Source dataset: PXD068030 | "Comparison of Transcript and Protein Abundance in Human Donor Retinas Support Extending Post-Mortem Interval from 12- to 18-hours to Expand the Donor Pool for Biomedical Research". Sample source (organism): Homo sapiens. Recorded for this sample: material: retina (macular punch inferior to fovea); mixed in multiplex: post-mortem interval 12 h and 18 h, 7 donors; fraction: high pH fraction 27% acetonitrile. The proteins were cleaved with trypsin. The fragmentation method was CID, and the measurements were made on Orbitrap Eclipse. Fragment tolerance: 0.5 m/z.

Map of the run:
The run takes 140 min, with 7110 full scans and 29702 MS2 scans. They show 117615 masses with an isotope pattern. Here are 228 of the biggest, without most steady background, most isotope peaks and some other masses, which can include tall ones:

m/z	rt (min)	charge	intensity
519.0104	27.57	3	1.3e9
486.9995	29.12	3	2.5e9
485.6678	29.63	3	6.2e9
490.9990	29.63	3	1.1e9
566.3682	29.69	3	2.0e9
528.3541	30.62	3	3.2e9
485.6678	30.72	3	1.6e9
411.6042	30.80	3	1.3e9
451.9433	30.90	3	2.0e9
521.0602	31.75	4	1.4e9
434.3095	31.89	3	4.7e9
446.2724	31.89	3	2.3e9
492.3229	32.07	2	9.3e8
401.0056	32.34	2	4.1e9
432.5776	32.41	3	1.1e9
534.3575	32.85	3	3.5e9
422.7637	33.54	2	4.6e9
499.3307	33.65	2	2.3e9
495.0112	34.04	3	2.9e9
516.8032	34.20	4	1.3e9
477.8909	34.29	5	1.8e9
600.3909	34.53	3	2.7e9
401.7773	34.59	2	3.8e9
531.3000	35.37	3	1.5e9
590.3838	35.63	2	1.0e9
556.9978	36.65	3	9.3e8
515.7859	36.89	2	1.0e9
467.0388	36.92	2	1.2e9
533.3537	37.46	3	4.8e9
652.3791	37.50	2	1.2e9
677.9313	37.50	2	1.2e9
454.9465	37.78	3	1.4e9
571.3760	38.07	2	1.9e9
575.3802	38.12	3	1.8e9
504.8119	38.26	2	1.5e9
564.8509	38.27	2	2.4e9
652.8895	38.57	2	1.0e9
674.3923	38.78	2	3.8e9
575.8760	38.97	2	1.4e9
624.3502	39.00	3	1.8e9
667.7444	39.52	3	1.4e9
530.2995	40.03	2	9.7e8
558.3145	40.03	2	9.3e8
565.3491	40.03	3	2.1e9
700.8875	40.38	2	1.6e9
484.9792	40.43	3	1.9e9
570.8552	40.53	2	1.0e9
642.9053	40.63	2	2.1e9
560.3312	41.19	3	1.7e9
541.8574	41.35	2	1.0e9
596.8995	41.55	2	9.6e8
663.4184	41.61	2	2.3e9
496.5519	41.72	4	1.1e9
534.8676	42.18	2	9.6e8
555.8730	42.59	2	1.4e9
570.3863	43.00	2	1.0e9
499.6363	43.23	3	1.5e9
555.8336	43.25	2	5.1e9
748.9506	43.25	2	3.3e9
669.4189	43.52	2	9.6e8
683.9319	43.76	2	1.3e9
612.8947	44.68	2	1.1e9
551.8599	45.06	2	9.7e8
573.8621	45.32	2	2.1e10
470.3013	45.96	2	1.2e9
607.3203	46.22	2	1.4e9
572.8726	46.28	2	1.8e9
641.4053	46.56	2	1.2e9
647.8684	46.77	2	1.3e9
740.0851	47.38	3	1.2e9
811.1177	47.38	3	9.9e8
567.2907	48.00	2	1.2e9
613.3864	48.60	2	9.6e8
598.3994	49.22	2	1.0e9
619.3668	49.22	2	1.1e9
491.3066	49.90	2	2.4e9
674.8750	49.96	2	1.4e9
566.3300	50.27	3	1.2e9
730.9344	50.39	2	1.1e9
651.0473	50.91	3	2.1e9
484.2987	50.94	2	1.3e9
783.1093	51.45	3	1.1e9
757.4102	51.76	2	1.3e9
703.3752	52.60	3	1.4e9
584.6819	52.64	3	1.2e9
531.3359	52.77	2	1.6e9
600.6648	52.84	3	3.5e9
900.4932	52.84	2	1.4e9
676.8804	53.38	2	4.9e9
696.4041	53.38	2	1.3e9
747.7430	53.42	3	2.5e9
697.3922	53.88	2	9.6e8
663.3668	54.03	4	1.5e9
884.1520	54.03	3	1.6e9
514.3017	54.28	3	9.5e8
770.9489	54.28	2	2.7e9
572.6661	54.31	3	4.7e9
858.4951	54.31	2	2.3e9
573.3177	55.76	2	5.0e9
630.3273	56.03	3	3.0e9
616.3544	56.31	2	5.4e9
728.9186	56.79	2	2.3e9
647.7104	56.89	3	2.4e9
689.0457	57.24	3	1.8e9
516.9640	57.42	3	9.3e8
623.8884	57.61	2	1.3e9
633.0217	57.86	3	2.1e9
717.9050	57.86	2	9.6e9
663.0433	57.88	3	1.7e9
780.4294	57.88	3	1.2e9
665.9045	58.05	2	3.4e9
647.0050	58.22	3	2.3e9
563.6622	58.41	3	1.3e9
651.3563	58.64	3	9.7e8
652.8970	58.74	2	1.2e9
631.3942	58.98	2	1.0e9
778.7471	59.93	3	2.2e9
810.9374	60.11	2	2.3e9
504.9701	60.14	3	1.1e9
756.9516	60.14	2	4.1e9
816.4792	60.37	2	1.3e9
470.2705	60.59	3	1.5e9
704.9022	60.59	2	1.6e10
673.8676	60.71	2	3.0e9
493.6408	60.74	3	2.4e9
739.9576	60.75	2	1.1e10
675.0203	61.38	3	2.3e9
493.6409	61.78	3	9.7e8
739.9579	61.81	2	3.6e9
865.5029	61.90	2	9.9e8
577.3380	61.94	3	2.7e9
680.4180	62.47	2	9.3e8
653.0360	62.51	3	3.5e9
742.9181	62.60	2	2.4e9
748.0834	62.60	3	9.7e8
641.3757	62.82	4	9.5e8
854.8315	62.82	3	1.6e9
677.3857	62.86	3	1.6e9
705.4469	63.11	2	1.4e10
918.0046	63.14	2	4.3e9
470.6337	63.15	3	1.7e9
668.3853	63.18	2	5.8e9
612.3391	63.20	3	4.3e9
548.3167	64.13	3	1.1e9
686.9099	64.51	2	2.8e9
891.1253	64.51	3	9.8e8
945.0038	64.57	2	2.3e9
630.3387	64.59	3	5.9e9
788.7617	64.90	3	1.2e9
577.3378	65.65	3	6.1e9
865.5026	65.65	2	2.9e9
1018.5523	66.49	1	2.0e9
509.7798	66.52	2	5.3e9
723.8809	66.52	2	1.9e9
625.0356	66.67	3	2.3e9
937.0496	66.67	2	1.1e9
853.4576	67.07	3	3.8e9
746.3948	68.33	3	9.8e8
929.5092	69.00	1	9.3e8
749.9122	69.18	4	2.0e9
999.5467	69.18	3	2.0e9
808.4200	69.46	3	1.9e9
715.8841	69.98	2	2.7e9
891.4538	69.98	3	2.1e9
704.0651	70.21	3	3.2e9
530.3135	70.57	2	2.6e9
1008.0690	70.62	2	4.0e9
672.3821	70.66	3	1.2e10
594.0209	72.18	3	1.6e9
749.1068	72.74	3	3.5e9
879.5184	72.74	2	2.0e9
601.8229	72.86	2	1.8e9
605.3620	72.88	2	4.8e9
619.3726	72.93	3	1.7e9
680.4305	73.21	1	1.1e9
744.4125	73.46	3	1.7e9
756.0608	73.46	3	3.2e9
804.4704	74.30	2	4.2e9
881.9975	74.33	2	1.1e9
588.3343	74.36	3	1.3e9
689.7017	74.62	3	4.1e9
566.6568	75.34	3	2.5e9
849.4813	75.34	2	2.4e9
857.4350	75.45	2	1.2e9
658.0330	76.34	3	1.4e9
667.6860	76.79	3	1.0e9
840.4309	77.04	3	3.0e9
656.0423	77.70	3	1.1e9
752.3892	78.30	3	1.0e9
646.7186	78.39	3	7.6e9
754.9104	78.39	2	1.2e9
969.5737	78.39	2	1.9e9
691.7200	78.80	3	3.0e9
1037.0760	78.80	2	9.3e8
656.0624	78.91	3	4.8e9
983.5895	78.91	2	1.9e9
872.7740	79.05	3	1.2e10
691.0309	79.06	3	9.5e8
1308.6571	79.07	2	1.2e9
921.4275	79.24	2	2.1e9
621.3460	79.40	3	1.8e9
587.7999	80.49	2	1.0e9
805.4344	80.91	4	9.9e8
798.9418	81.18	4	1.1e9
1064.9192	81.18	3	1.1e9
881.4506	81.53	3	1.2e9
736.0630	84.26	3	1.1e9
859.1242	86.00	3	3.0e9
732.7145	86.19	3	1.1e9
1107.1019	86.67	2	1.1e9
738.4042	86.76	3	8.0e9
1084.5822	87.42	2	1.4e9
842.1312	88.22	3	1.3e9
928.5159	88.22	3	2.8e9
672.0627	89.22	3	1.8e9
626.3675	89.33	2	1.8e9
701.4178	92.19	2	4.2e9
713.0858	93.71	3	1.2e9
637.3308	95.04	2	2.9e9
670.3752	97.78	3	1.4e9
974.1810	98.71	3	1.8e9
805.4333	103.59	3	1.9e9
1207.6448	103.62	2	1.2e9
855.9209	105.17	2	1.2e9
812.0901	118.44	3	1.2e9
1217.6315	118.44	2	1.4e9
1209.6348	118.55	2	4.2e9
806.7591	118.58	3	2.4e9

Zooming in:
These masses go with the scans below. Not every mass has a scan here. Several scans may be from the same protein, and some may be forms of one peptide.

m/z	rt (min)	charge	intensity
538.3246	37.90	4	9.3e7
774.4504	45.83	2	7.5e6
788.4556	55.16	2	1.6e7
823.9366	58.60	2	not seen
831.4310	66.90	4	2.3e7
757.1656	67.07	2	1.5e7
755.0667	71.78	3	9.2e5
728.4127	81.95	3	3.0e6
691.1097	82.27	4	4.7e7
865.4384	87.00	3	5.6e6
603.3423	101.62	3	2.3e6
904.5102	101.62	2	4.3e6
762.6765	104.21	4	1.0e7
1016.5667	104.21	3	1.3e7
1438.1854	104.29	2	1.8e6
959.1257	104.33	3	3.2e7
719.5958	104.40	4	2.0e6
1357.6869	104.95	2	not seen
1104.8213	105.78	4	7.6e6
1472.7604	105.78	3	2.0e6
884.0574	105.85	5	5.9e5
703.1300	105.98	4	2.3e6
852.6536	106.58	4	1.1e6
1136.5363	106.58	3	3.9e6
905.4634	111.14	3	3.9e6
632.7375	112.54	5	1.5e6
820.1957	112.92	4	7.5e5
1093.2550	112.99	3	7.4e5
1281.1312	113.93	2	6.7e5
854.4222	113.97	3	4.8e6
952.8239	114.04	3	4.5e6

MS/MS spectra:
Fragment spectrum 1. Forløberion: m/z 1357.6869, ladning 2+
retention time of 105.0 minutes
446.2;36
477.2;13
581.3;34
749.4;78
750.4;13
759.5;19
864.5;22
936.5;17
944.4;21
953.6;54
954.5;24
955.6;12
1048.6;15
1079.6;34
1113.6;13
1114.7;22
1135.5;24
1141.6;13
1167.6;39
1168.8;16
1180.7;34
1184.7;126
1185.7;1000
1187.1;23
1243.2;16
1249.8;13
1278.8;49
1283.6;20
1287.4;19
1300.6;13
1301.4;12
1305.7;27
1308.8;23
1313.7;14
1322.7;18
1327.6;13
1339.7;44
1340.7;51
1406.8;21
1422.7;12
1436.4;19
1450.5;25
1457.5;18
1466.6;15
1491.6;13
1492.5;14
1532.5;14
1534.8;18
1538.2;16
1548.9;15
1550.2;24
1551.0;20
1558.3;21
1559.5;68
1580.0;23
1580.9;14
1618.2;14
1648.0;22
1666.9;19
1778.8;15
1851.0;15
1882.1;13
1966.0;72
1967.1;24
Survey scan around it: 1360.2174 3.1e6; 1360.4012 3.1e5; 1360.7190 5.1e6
Candidate peptides:
* [TMTpro]-IYPEEMIQTGISAIDGMN[Deamidated]SIAR [probable]
From: V-type proton ATPase subunit B, brain isoform (ATP6V1B2, P21281)
Peaks accounted for:
y7: 749.4
b15: 1966.0
y4: 446.2
b2: 581.3
b7: 1180.7
y13: 1305.7
y11: 1135.5
b15 isotope: 1967.1
b8: 1308.8
b11: 1580.0
y8: 864.5
y16: 1648.0
y14: 1406.8
b12: 1666.9
b11 isotope: 1580.9
y7 isotope: 750.4

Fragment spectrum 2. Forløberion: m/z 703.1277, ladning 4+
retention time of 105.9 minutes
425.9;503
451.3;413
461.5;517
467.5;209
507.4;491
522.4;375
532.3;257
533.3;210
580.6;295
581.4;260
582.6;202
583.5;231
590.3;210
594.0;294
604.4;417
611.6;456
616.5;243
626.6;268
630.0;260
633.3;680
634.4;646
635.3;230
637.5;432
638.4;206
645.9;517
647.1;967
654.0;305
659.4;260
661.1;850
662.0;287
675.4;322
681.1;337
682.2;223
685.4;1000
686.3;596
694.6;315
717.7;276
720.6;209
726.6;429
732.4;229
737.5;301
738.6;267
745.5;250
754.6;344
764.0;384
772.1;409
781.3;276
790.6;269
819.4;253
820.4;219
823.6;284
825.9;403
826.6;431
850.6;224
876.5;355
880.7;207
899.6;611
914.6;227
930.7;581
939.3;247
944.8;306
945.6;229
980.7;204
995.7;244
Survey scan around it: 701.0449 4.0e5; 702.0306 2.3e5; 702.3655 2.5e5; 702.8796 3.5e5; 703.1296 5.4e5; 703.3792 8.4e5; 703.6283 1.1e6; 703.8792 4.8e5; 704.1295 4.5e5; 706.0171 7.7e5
Candidate peptides:
* [TMTpro]-FLTALAQDGVIN[Deamidated]EEALSVTELDR [uncertain]
* [TMTpro]-FLTALAQDGVINEEALSVTELDR isolated at M+1 [outside chance]
* [TMTpro]-FLTALAQ[Deamidated]DGVINEEALSVTELDR [outside chance]
From: Programmed cell death 6-interacting protein (PDCD6IP, Q8WUM4), if the peptide is right
Peaks accounted for (best match):
y5: 633.3
b4: 737.5
y15 2+: 823.6
b11 2+: 717.7
y4: 532.3
y7: 819.4
y13 2+: 745.5
y6: 732.4
y8-H2O: 914.6
b5: 850.6
y18 2+: 980.7

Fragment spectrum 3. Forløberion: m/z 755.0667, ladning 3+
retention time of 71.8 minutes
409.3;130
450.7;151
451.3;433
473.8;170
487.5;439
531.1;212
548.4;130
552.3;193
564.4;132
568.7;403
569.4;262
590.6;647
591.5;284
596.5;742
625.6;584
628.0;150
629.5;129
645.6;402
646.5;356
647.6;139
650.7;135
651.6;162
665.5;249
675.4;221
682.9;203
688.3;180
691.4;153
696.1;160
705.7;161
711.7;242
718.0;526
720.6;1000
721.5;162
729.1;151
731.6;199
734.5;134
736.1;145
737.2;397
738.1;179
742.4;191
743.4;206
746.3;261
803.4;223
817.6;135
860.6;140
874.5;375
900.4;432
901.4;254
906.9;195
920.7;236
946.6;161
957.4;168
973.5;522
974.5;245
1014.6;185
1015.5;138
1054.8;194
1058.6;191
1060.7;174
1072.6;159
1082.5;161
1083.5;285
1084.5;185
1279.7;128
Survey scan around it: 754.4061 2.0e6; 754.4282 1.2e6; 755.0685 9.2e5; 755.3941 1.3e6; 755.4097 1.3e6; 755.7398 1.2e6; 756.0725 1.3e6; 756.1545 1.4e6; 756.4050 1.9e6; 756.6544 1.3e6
Candidate peptides:
* [TMTpro]-LSGIAAENMVVADVYNHR [secure]
From: Ubiquitin carboxyl-terminal hydrolase 4 (USP4, Q13107)
Peaks accounted for:
b9 2+: 596.5
y8: 973.5
y8 2+: 487.5
y7: 874.5
y8 isotope: 974.5
y6: 803.4
b4: 675.4
y5: 688.3
b8: 1060.7
b7: 946.6
y9: 1072.6
b6: 817.6

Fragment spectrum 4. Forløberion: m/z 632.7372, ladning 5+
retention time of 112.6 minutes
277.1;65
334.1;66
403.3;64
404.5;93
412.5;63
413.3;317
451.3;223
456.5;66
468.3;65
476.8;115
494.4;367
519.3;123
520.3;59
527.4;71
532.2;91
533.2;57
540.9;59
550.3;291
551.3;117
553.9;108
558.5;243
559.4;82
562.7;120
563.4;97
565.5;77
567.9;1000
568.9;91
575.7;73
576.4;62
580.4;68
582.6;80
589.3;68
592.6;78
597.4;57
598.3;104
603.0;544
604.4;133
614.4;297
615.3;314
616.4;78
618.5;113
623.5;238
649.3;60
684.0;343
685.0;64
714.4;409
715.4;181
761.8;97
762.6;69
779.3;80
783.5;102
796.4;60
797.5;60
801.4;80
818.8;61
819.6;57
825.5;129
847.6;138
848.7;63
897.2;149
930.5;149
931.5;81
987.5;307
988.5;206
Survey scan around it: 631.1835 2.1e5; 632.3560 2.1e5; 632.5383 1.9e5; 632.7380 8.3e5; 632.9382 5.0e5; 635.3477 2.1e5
Candidate peptides:
* [TMTpro]-SAC[Carbamidomethyl]SLESNLEGLAGVLEADLPNYK[TMTpro] isolated at M+1 [probable]
From: Nuclear cap-binding protein subunit 1 (NCBP1, Q09161)
Peaks accounted for:
y9 2+: 684.0
y4 2+: 413.3
y2: 614.4
b3: 623.5
y1: 451.3
b15 2+: 897.2
b14 2+: 847.6
y4: 825.5
b12 2+: 783.5
y6 2+: 527.4
y12 2+: 797.5
y2-NH3: 597.4

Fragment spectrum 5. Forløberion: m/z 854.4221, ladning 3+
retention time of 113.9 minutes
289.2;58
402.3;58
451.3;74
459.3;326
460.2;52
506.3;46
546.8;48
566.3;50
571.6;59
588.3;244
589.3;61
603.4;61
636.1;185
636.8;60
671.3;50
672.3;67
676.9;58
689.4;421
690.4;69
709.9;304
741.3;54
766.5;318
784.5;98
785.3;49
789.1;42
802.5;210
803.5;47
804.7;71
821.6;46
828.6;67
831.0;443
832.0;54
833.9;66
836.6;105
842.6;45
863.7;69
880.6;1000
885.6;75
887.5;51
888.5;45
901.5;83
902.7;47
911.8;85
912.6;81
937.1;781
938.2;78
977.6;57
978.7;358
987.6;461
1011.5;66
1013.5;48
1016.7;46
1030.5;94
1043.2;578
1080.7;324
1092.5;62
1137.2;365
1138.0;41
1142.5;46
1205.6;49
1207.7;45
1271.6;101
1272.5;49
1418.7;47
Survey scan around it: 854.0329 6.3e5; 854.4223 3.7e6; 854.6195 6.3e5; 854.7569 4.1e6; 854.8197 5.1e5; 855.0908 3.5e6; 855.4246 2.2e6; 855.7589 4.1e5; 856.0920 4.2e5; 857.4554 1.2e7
Candidate peptides:
* [TMTpro]-QGDENYMEFLEVLTEGLNR [secure]
From: Solute carrier family 12 member 7 (SLC12A7, Q9Y666)
Peaks accounted for:
b12 2+: 880.6
b13 2+: 937.1
b15-H2O 2+: 1043.2
b14 2+: 987.6
b11 2+: 831.0
y6: 689.4
b17 2+: 1137.2
b14-H2O 2+ or y16 2+: 978.7
y4: 459.3
b16 2+: 1080.7
b10 2+: 766.5
b9 2+: 709.9
y5: 588.3
y7: 802.5
b8: 1271.6
y7-H2O: 784.5
y9: 1030.5
y8: 901.5
y8 2+: 451.3
y6 isotope: 690.4
y6-NH3: 672.3
b6: 1011.5
y5 isotope: 589.3
y2: 289.2
y3: 402.3
y4 isotope: 460.2
y6-H2O: 671.3
b8 isotope: 1272.5
y7-H2O isotope: 785.3
y9-NH3: 1013.5
y7 isotope: 803.5
b9: 1418.7
y8 isotope: 902.7
b7: 1142.5

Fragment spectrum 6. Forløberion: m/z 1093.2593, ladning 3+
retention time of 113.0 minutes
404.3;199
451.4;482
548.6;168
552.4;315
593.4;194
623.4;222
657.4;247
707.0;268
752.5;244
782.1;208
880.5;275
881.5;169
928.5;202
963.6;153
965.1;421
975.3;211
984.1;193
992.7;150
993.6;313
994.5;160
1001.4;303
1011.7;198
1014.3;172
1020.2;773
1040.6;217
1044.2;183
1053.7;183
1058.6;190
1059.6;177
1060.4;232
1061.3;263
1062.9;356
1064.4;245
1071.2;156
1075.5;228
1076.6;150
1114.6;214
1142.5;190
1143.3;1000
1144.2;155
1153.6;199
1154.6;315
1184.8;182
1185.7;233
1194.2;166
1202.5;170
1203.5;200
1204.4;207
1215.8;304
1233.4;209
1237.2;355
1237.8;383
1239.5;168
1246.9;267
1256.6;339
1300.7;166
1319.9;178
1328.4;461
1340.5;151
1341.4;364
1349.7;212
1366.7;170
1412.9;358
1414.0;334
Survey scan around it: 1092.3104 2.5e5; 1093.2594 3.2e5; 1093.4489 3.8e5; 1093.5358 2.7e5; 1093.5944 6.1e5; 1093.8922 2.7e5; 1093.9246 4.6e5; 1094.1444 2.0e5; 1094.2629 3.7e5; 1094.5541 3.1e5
Candidate peptides:
* [TMTpro]-VPGGAELSVAAGVAEGQMENILQEATK[TMTpro] [secure]
From: Phosphatidylinositol-3,5-bisphosphate 3-phosphatase MTMR3 (MTMR3, Q13615)
Peaks accounted for:
b21 2+: 1143.3
y1: 451.4
b24 2+: 1328.4
b18 2+: 965.1
b13: 1412.9
b11: 1256.6
b13 isotope: 1414.0
y2: 552.4
y6: 993.6
y5: 880.5
b13 2+: 707.0
y4: 752.5
b10: 1185.7
y3: 623.4
b9: 1114.6
y9: 1349.7
b7: 928.5
b1: 404.3
y16 2+: 1011.7
y5 isotope: 881.5
y6 isotope: 994.5

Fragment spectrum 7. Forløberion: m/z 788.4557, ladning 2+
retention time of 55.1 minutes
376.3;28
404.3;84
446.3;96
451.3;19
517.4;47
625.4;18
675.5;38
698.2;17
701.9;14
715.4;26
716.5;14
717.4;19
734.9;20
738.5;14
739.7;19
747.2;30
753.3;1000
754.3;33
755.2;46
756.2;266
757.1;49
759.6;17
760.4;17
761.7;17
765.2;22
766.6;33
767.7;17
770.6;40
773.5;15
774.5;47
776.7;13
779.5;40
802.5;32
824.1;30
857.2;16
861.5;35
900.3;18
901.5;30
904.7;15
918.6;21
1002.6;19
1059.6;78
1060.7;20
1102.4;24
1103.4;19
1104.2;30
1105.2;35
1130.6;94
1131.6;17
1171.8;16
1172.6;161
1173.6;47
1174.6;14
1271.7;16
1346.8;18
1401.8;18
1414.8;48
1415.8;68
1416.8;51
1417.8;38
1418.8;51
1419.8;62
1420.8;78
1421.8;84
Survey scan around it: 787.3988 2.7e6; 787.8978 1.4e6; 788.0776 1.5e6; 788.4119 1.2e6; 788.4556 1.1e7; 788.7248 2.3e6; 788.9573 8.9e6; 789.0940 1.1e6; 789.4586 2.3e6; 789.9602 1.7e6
Candidate peptides:
* [TMTpro]-VLGTVSGPDSLAR [secure]
From: Visual system homeobox 2 (VSX2, P58304)
Peaks accounted for:
y12: 1172.6
y4: 446.3
b9: 1130.6
b1: 404.3
y11: 1059.6
y12 isotope: 1173.6
b2: 517.4
b5: 774.5
prec-H2O 2+: 779.5
b4: 675.5
b6: 861.5
y8: 802.5
y9: 901.5
a1: 376.3
y7: 715.4
b7: 918.6
y11 isotope: 1060.7
b12: 1401.8
b9 isotope: 1131.6
y7 isotope: 716.5

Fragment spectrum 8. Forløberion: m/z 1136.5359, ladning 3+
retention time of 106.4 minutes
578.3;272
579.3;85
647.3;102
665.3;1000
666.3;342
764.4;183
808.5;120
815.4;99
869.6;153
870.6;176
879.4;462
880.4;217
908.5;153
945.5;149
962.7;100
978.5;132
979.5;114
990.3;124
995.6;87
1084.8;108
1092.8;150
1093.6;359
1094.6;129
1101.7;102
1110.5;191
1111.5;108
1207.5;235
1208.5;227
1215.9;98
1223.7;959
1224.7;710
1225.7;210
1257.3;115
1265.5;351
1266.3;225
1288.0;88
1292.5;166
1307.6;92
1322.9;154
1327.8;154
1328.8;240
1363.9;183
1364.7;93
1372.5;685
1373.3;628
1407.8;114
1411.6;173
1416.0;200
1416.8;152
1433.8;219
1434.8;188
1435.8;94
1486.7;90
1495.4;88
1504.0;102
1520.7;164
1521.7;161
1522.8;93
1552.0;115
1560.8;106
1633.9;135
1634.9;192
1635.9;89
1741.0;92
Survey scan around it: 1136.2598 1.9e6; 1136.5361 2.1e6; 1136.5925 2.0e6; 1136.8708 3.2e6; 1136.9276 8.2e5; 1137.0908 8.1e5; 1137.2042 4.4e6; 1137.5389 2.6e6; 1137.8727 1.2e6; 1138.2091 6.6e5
Candidate peptides:
* [TMTpro]-LM[Oxidation]SANASDLPLSIEC[Carbamidomethyl]FMNDVDVSGTMNR [secure]
From: Heat shock 70 kDa protein 4 (HSPA4, P34932)
Peaks accounted for:
y6: 665.3
b9: 1223.7
b9 isotope: 1224.7
b22 2+: 1372.5
y8: 879.4
b20 2+: 1265.5
y6 isotope: 666.3
y5: 578.3
y11: 1207.5
b11: 1433.8
y8 isotope: 880.4
b23 2+: 1416.0
b8: 1110.5
b11 isotope: 1434.8
y7: 764.4
b12: 1520.7
b12 isotope: 1521.7
b21 2+: 1322.9
b6: 908.5
b11-NH3: 1416.8
b13: 1633.9
y9 or b7-NH3: 978.5
b8 isotope: 1111.5
y6-H2O: 647.3
b19 2+: 1215.9
b7: 995.6
y5 isotope: 579.3

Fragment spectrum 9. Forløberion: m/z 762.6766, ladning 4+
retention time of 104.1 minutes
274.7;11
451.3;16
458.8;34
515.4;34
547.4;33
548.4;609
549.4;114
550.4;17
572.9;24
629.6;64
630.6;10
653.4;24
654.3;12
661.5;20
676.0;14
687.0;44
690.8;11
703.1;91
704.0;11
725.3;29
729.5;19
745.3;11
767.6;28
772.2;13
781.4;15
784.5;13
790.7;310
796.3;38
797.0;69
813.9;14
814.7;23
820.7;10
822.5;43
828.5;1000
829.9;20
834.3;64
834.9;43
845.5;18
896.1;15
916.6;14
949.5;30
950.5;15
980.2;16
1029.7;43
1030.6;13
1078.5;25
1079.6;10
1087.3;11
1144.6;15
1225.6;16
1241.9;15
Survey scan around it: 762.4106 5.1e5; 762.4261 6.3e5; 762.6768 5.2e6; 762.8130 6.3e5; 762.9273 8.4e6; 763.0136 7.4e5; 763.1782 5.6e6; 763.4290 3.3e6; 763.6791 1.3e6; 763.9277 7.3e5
Candidate peptides:
* [TMTpro]-NLEALALDLM[Oxidation]EPEQAVDLTLPK[TMTpro] [probable]
From: X-ray repair cross-complementing protein 6 (XRCC6, P12956)
Peaks accounted for:
b5-NH3: 828.5
y2: 548.4
y2 isotope: 549.4
b10 2+: 703.1
y12 2+: 822.5
b11 2+: 767.6

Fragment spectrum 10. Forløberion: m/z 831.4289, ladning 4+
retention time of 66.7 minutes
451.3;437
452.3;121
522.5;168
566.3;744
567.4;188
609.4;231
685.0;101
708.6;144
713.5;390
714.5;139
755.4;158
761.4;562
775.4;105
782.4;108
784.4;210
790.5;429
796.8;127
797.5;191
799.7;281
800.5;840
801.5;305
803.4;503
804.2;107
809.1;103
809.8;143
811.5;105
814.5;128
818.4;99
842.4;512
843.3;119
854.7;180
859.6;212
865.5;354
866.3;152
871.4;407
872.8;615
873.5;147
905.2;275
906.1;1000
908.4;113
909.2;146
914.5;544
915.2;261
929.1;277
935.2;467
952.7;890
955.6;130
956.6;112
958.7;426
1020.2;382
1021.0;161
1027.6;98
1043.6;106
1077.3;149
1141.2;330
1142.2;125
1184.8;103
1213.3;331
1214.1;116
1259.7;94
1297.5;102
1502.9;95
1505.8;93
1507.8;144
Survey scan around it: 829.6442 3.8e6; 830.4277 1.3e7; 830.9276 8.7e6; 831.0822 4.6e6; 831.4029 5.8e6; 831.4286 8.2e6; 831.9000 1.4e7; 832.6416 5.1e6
Candidate peptides: no confident match

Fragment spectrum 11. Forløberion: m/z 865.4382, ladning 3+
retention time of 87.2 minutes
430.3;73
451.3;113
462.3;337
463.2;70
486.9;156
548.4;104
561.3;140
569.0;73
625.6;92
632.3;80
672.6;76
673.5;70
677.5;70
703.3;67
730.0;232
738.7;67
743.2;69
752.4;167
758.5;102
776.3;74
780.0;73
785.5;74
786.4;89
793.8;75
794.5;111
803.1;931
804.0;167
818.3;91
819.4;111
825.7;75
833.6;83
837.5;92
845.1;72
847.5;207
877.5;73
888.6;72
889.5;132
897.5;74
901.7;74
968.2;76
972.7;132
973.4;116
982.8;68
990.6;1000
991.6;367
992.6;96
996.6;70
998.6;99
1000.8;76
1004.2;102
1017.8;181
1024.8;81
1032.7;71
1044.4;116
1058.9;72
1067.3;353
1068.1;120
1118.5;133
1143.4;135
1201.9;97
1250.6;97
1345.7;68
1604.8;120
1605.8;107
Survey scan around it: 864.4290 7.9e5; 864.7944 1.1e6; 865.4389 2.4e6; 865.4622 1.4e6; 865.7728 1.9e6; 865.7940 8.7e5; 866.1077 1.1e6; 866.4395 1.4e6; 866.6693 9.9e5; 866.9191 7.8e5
Candidate peptides:
* [TMTpro]-LGSDVTLPC[Carbamidomethyl]GTANWDAAVTWR [secure]
From: Ciliary neurotrophic factor receptor subunit alpha (CNTFR, P26992)
Peaks accounted for:
b7: 990.6
y14 2+: 803.1
b7 isotope: 991.6
b18 2+: 1067.3
y3: 462.3
b12-H2O 2+: 730.0
b17 2+: 1017.8
y4: 561.3
y9: 1118.5
y14: 1604.8
y14 isotope: 1605.8
b5-H2O: 758.5
b20-H2O 2+: 1201.9
y7: 818.3
y5: 632.3
b5: 776.3
b6: 877.5
b4: 677.5
y3 isotope: 463.2

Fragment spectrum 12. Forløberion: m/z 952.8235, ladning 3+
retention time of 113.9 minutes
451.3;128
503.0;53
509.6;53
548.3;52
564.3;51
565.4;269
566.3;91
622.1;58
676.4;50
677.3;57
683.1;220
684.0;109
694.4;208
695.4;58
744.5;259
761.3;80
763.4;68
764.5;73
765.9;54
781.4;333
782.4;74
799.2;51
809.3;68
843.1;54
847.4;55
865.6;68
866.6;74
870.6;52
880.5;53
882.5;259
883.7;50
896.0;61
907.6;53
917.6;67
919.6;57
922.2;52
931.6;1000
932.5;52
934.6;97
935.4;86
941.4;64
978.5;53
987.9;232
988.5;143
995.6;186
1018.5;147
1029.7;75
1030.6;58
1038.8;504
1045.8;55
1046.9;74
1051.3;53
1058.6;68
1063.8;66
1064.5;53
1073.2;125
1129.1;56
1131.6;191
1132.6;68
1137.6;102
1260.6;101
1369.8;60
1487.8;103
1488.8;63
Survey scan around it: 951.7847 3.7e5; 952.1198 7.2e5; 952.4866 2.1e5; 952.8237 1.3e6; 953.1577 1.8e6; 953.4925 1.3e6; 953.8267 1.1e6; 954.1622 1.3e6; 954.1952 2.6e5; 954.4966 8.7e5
Candidate peptides:
* [TMTpro]-N[Deamidated]NNIDAAIENIENMLTSENK[TMTpro] [uncertain]
* [TMTpro]-NNN[Deamidated]IDAAIENIENMLTSENK[TMTpro] [outside chance]
* [TMTpro]-NN[Deamidated]NIDAAIENIENMLTSENK[TMTpro] [outside chance]
Localization is not certain.
From: Leucine-rich PPR motif-containing protein, mitochondrial (LRPPRC, P42704)
Peaks accounted for (best match):
b14 2+: 931.6
b16 2+: 1038.8
y4: 781.4
y2: 565.4
y5: 882.5
b11 2+ or b4-NH3: 744.5
b15 2+: 987.9
y3: 694.4
b8: 1131.6
y6: 995.6
b7: 1018.5
y1: 451.3
b17-H2O 2+: 1073.2
b11: 1487.8
b18-H2O 2+: 1137.6
b9: 1260.6
y2 isotope: 566.3
b4: 761.3
y4 isotope: 782.4
y4-H2O: 763.4
b8 isotope: 1132.6
b11 isotope: 1488.8
y9: 1369.8
y3 isotope: 695.4
y3-NH3: 677.3
y6-NH3: 978.5
y2-NH3: 548.3
y5 isotope: 883.7
y3-H2O: 676.4

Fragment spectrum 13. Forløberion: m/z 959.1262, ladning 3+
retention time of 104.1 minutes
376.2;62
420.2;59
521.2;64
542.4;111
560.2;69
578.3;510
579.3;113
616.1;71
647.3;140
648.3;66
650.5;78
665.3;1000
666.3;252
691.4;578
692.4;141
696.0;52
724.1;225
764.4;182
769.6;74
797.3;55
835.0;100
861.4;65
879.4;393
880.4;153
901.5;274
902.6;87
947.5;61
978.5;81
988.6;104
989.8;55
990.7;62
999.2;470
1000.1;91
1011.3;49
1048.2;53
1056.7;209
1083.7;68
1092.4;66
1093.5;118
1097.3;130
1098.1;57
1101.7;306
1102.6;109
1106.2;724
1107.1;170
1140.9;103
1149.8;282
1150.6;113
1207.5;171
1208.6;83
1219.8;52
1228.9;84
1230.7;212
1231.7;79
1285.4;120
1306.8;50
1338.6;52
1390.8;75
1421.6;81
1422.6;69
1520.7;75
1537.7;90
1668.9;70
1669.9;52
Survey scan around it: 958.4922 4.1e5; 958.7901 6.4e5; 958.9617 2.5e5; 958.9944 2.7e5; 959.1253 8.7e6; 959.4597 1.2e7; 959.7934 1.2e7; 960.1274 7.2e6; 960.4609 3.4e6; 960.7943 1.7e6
Compared with scan 8, this peptide measures about 532.23 Da lighter. Recurring here: scan 8's y6, y7, y8 and y11. Moved by the same mass: that scan's b6 to 376.2 (b1 here), b9 to 691.4 (b4 here), b11 to 901.5 (b6 here), b12 to 988.6 (b7 here), b13 to 1101.7 (b8 here).
Candidate peptides:
* [TMTpro]-ASDLPLSIEC[Carbamidomethyl]FMNDVDVSGTMNR [secure]
From: Heat shock 70 kDa protein 4 (HSPA4, P34932)
Peaks accounted for:
y6: 665.3
b17 2+: 1106.2
b4: 691.4
y5 or b3: 578.3
b15 2+: 999.2
y8: 879.4
b8: 1101.7
y20 2+ or b18 2+: 1149.8
b6: 901.5
y6 isotope: 666.3
b9: 1230.7
b16 2+: 1056.7
y7: 764.4
y11: 1207.5
y8 isotope: 880.4
b4 isotope: 692.4
y6-H2O: 647.3
b17-H2O 2+: 1097.3
b21-H2O 2+: 1285.4
y10: 1093.5
b8 isotope: 1102.6
b7: 988.6
b12 2+: 835.0
b11: 1537.7
b6 isotope: 902.6
b20 2+: 1228.9
y11 isotope: 1208.6
y9: 978.5
b9 isotope: 1231.7
b10: 1390.8
b11 2+: 769.6
b12: 1668.9
b8-H2O: 1083.7
y8-H2O: 861.4
y4: 521.2
b1: 376.2
y3: 420.2
b7 isotope: 989.8
y12: 1338.6
b12 isotope: 1669.9
b20-H2O 2+: 1219.8

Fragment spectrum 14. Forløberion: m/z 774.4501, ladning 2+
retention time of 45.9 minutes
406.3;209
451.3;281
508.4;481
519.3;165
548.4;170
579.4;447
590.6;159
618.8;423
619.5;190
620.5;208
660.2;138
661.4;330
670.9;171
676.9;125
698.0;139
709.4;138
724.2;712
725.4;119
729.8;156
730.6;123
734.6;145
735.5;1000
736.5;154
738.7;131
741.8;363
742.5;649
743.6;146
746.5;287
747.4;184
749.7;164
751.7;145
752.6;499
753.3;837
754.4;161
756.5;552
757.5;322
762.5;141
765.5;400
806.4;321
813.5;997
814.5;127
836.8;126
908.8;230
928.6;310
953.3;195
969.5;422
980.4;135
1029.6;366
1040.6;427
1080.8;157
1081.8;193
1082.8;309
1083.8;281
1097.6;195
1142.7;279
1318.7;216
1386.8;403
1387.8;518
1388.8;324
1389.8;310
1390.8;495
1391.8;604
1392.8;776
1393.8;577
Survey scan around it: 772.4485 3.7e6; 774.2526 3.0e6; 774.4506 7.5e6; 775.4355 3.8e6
Candidate peptides:
* [TMTpro]-TITDAYAGK[TMTpro] [secure]
From: Ciliary neurotrophic factor receptor subunit alpha (CNTFR, P26992)
Peaks accounted for:
b4: 735.5
y5: 813.5
y4: 742.5
y2: 508.4
y3: 579.4
b7: 1040.6
b6: 969.5
prec-H2O 2+: 765.5
y7: 1029.6
b5: 806.4
y6: 928.6
y1: 451.3
y8: 1142.7
b1: 406.3
b3: 620.5
b8: 1097.6
b2: 519.3
b4 isotope: 736.5
y4 isotope: 743.6
y5 isotope: 814.5

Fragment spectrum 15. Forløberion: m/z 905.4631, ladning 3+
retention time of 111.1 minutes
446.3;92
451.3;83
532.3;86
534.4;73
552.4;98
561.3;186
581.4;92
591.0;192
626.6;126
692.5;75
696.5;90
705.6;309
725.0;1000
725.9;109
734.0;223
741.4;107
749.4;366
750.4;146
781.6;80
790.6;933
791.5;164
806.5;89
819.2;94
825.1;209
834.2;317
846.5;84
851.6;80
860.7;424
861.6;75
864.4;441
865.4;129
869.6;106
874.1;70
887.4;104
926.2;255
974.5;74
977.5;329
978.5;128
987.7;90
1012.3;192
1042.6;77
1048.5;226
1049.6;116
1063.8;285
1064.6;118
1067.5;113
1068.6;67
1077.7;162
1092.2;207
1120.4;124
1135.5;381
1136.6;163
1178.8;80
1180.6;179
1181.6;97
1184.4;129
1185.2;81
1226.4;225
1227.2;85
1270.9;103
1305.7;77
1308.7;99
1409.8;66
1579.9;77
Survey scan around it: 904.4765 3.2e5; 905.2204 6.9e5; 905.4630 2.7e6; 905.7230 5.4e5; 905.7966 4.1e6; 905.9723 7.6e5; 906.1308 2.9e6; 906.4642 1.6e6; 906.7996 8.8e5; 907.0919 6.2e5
Same neutral mass as scan 1, in a different charge state, but 6 min later. Shared peaks include scan 1's b7, b8, b11, y4, y7, y8, y11 and y13.
Candidate peptides:
* [TMTpro]-IYPEEMIQTGISAIDGMN[Deamidated]SIAR [secure]
From: V-type proton ATPase subunit B, brain isoform (ATP6V1B2, P21281)
Peaks accounted for:
b11 2+: 790.6
y8: 864.4
b13-H2O 2+: 860.7
y11: 1135.5
y7: 749.4
y9: 977.5
b12 2+: 834.2
b9 2+: 705.6
b14 2+: 926.2
y10: 1048.5
b16 2+: 1012.3
b7 2+: 591.0
y5: 561.3
b7: 1180.6
y11 isotope: 1136.6
b17 2+: 1077.7
y7 isotope: 750.4
y8 isotope: 865.4
y9 isotope: 978.5
y10 isotope: 1049.6
b6 or y20 2+: 1067.5
b13 2+: 869.6
b21 2+: 1270.9
b8: 1308.7
b7 isotope: 1181.6
b2: 581.4
y4: 446.3
b19 2+: 1178.8
b11-H2O 2+: 781.6
y13: 1305.7
b11: 1579.9
y6: 692.5
b15-H2O 2+: 974.5
b6 2+: 534.4
b9: 1409.8

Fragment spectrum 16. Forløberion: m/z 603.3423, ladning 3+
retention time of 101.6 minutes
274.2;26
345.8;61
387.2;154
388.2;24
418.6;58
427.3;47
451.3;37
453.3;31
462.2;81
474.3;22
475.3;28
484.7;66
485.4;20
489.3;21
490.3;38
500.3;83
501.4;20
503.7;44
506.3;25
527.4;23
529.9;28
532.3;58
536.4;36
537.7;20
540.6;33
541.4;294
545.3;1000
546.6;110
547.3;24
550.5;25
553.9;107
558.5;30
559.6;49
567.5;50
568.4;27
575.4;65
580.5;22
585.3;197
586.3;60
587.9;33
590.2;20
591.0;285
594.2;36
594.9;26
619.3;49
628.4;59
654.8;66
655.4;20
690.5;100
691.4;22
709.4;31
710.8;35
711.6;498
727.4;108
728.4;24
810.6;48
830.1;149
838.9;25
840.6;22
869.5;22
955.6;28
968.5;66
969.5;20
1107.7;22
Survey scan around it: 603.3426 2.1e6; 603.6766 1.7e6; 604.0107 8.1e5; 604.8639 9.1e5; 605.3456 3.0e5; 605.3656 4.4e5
Candidate peptides:
* [TMTpro]-SNLAYDIVQLPTGL [secure]
From: Heat shock 70 kDa protein 4 (HSPA4, P34932)
Peaks accounted for:
b10 2+: 711.6
b7 2+: 541.4
b8 2+: 591.0
y4: 387.2
b13-H2O 2+: 830.1
y7: 727.4
b4: 690.5
y5: 500.3
b6: 968.5
y6: 628.4
b3: 619.3
y9: 955.6
b2: 506.3
y7 isotope: 728.4
y4 isotope: 388.2
b4 isotope: 691.4
y8: 840.6
b6 isotope: 969.5
y5 isotope: 501.4

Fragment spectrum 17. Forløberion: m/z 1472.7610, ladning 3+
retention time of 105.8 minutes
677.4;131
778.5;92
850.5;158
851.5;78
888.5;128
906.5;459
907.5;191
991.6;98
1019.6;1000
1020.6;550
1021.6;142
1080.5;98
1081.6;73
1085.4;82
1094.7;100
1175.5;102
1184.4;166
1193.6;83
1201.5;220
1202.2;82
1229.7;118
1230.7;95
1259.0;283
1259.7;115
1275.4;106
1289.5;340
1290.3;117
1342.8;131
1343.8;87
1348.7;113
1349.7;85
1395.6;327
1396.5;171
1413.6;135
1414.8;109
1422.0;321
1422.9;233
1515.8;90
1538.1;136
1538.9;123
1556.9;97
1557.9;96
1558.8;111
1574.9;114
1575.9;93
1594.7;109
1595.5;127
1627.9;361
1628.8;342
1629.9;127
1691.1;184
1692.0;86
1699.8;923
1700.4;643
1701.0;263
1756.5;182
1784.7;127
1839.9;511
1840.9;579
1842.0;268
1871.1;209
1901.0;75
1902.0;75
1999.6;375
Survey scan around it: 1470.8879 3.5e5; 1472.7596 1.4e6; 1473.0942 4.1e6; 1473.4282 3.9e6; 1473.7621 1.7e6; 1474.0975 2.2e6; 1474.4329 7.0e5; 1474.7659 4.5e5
Candidate peptides:
* [TMTpro]-N[Deamidated]GSITQIPILTMPNDDITHPIPDLTGYITEGQIYVDR [probable]
From: V-type proton ATPase subunit B, brain isoform (ATP6V1B2, P21281)
Peaks accounted for:
b7: 1019.6
y30 2+: 1699.8
y16 isotope: 1840.9
b7 isotope: 1020.6
y16: 1839.9
b6: 906.5
y14: 1627.9
y14 isotope: 1628.8
b21 2+: 1289.5
b23 2+: 1395.6
y25 2+: 1422.0
y22 2+: 1259.0
y21 2+: 1201.5
b6 isotope: 907.5
b19 2+: 1184.4
y7: 850.5
y27 2+: 1538.1
y12: 1413.6
b4: 677.4
b10: 1342.8
b6-H2O: 888.5
b9: 1229.7
b12: 1574.9
y28 2+: 1594.7
y12 isotope: 1414.8
a7: 991.6
y9: 1080.5
b12-H2O: 1556.9
b9 isotope: 1230.7
b12 isotope: 1575.9
b5: 778.5
b10 isotope: 1343.8
y10: 1193.6
y7 isotope: 851.5
b15: 1901.0
b15 isotope: 1902.0
y9 isotope: 1081.6

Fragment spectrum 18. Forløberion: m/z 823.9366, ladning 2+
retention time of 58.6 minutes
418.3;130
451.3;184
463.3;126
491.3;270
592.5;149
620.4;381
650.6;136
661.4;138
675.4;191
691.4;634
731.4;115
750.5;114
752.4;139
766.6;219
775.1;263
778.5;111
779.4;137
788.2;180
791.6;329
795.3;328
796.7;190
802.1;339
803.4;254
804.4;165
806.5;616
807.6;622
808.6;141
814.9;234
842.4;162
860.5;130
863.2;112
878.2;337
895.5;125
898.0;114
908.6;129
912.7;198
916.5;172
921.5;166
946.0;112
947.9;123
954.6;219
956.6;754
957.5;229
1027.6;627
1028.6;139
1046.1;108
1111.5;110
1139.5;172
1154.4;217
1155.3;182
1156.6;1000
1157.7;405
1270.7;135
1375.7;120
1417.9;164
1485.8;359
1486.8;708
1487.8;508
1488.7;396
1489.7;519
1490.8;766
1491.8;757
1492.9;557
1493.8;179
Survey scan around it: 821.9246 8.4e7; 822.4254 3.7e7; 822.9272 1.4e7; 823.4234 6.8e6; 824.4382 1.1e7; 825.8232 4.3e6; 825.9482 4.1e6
Candidate peptides:
* [TMTpro]-WEAPQISC[Carbamidomethyl]VPR [secure]
From: Brevican core protein (BCAN, Q96GW7)
Peaks accounted for:
y10: 1156.6
y8: 956.6
b3: 691.4
y9: 1027.6
y10 isotope: 1157.7
b2: 620.4
b1: 491.3
prec-H2O 2+: 814.9
y8 isotope: 957.5
b5: 916.5
y7-NH3: 842.4
y9 isotope: 1028.6
a1: 463.3
b9: 1375.7
y6: 731.4

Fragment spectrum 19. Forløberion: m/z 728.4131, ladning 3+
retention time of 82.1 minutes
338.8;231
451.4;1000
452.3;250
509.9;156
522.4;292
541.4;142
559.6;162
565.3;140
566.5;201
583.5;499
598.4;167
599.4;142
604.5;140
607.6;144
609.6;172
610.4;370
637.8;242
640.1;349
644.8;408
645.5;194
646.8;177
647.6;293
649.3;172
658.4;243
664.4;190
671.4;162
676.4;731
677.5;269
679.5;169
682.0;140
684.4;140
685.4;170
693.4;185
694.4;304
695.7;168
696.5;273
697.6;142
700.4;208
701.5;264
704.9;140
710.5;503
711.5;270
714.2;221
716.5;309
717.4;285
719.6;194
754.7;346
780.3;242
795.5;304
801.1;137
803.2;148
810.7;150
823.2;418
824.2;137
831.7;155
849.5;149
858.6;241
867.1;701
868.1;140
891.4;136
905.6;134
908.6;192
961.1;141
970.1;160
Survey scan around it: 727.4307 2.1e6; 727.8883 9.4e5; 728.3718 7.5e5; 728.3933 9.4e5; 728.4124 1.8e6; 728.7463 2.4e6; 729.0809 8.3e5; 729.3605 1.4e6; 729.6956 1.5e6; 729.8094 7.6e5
Candidate peptides:
* [TMTpro]-N[Deamidated]IYVLQELDNPGAK[TMTpro] [probable]
From: X-ray repair cross-complementing protein 6 (XRCC6, P12956)
Peaks accounted for:
y1: 451.4
y4: 676.4
b13 2+: 867.1
b7 2+: 583.5
b8 2+: 640.1
b10 2+: 754.7
b4: 795.5
y2: 522.4
b3: 696.5
y4 isotope: 677.5
y1 isotope: 452.3
b5: 908.6
y7 2+: 509.9
b12 2+: 831.7
b11 2+: 803.2
y6: 905.6

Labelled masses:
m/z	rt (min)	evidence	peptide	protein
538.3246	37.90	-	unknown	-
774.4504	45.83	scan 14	[TMTpro]-TITDAYAGK[TMTpro]	CNTFR
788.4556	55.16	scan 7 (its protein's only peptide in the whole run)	[TMTpro]-VLGTVSGPDSLAR	VSX2 (rests on one peptide)
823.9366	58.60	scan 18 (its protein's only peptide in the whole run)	[TMTpro]-WEAPQISC[Carbamidomethyl]VPR	BCAN (rests on one peptide)
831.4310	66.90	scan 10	unknown	-
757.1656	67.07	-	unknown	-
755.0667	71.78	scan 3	[TMTpro]-LSGIAAENMVVADVYNHR	USP4
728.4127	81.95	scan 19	[TMTpro]-N[Deamidated]IYVLQELDNPGAK[TMTpro]	XRCC6
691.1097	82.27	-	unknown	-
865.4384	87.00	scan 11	[TMTpro]-LGSDVTLPC[Carbamidomethyl]GTANWDAAVTWR	CNTFR
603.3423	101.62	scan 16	[TMTpro]-SNLAYDIVQLPTGL	HSPA4
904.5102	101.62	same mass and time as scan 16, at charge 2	[TMTpro]-SNLAYDIVQLPTGL	HSPA4
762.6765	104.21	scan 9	[TMTpro]-NLEALALDLM[Oxidation]EPEQAVDLTLPK[TMTpro]	XRCC6
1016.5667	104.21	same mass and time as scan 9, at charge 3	[TMTpro]-NLEALALDLM[Oxidation]EPEQAVDLTLPK[TMTpro]	XRCC6
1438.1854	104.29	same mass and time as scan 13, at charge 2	[TMTpro]-ASDLPLSIEC[Carbamidomethyl]FMNDVDVSGTMNR	HSPA4
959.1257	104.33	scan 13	[TMTpro]-ASDLPLSIEC[Carbamidomethyl]FMNDVDVSGTMNR	HSPA4
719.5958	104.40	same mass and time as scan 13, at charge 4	[TMTpro]-ASDLPLSIEC[Carbamidomethyl]FMNDVDVSGTMNR	HSPA4
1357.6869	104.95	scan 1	[TMTpro]-IYPEEMIQTGISAIDGMN[Deamidated]SIAR	ATP6V1B2
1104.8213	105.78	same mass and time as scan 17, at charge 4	[TMTpro]-N[Deamidated]GSITQIPILTMPNDDITHPIPDLTGYITEGQIYVDR	ATP6V1B2
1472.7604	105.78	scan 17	[TMTpro]-N[Deamidated]GSITQIPILTMPNDDITHPIPDLTGYITEGQIYVDR	ATP6V1B2
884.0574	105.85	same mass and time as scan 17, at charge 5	[TMTpro]-N[Deamidated]GSITQIPILTMPNDDITHPIPDLTGYITEGQIYVDR	ATP6V1B2
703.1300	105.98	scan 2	[TMTpro]-FLTALAQDGVIN[Deamidated]EEALSVTELDR (uncertain)	PDCD6IP, if the peptide is right
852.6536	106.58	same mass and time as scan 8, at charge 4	[TMTpro]-LM[Oxidation]SANASDLPLSIEC[Carbamidomethyl]FMNDVDVSGTMNR	HSPA4
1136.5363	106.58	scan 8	[TMTpro]-LM[Oxidation]SANASDLPLSIEC[Carbamidomethyl]FMNDVDVSGTMNR	HSPA4
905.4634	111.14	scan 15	[TMTpro]-IYPEEMIQTGISAIDGMN[Deamidated]SIAR	ATP6V1B2
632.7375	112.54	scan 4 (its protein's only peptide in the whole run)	[TMTpro]-SAC[Carbamidomethyl]SLESNLEGLAGVLEADLPNYK[TMTpro] isolated at M+1	NCBP1 (rests on one peptide)
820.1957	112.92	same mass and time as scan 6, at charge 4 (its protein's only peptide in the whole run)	[TMTpro]-VPGGAELSVAAGVAEGQMENILQEATK[TMTpro]	MTMR3 (rests on one peptide)
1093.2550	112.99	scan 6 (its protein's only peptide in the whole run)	[TMTpro]-VPGGAELSVAAGVAEGQMENILQEATK[TMTpro]	MTMR3 (rests on one peptide)
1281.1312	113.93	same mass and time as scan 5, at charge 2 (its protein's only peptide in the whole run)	[TMTpro]-QGDENYMEFLEVLTEGLNR	SLC12A7 (rests on one peptide)
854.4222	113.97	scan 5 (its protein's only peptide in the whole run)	[TMTpro]-QGDENYMEFLEVLTEGLNR	SLC12A7 (rests on one peptide)
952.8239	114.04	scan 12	[TMTpro]-N[Deamidated]NNIDAAIENIENMLTSENK[TMTpro] (site uncertain)	LRPPRC

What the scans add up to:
- Scans 1, 15 and 17: 2 peptides of V-type proton ATPase subunit B, brain isoform (ATP6V1B2, P21281). These scans cover residues 164-185 and 345-381 of its 511 residues.
- Scans 8, 13 and 16: 3 peptides of Heat shock 70 kDa protein 4 (HSPA4, P34932). These scans cover residues 85-98 and 276-303 of its 840 residues.
- Scans 9 and 19: 2 peptides of X-ray repair cross-complementing protein 6 (XRCC6, P12956). These scans cover residues 101-114 and 489-510 of its 609 residues.
- Scans 11 and 14: 2 peptides of Ciliary neurotrophic factor receptor subunit alpha (CNTFR, P26992). These scans cover residues 38-58 and 266-274 of its 372 residues.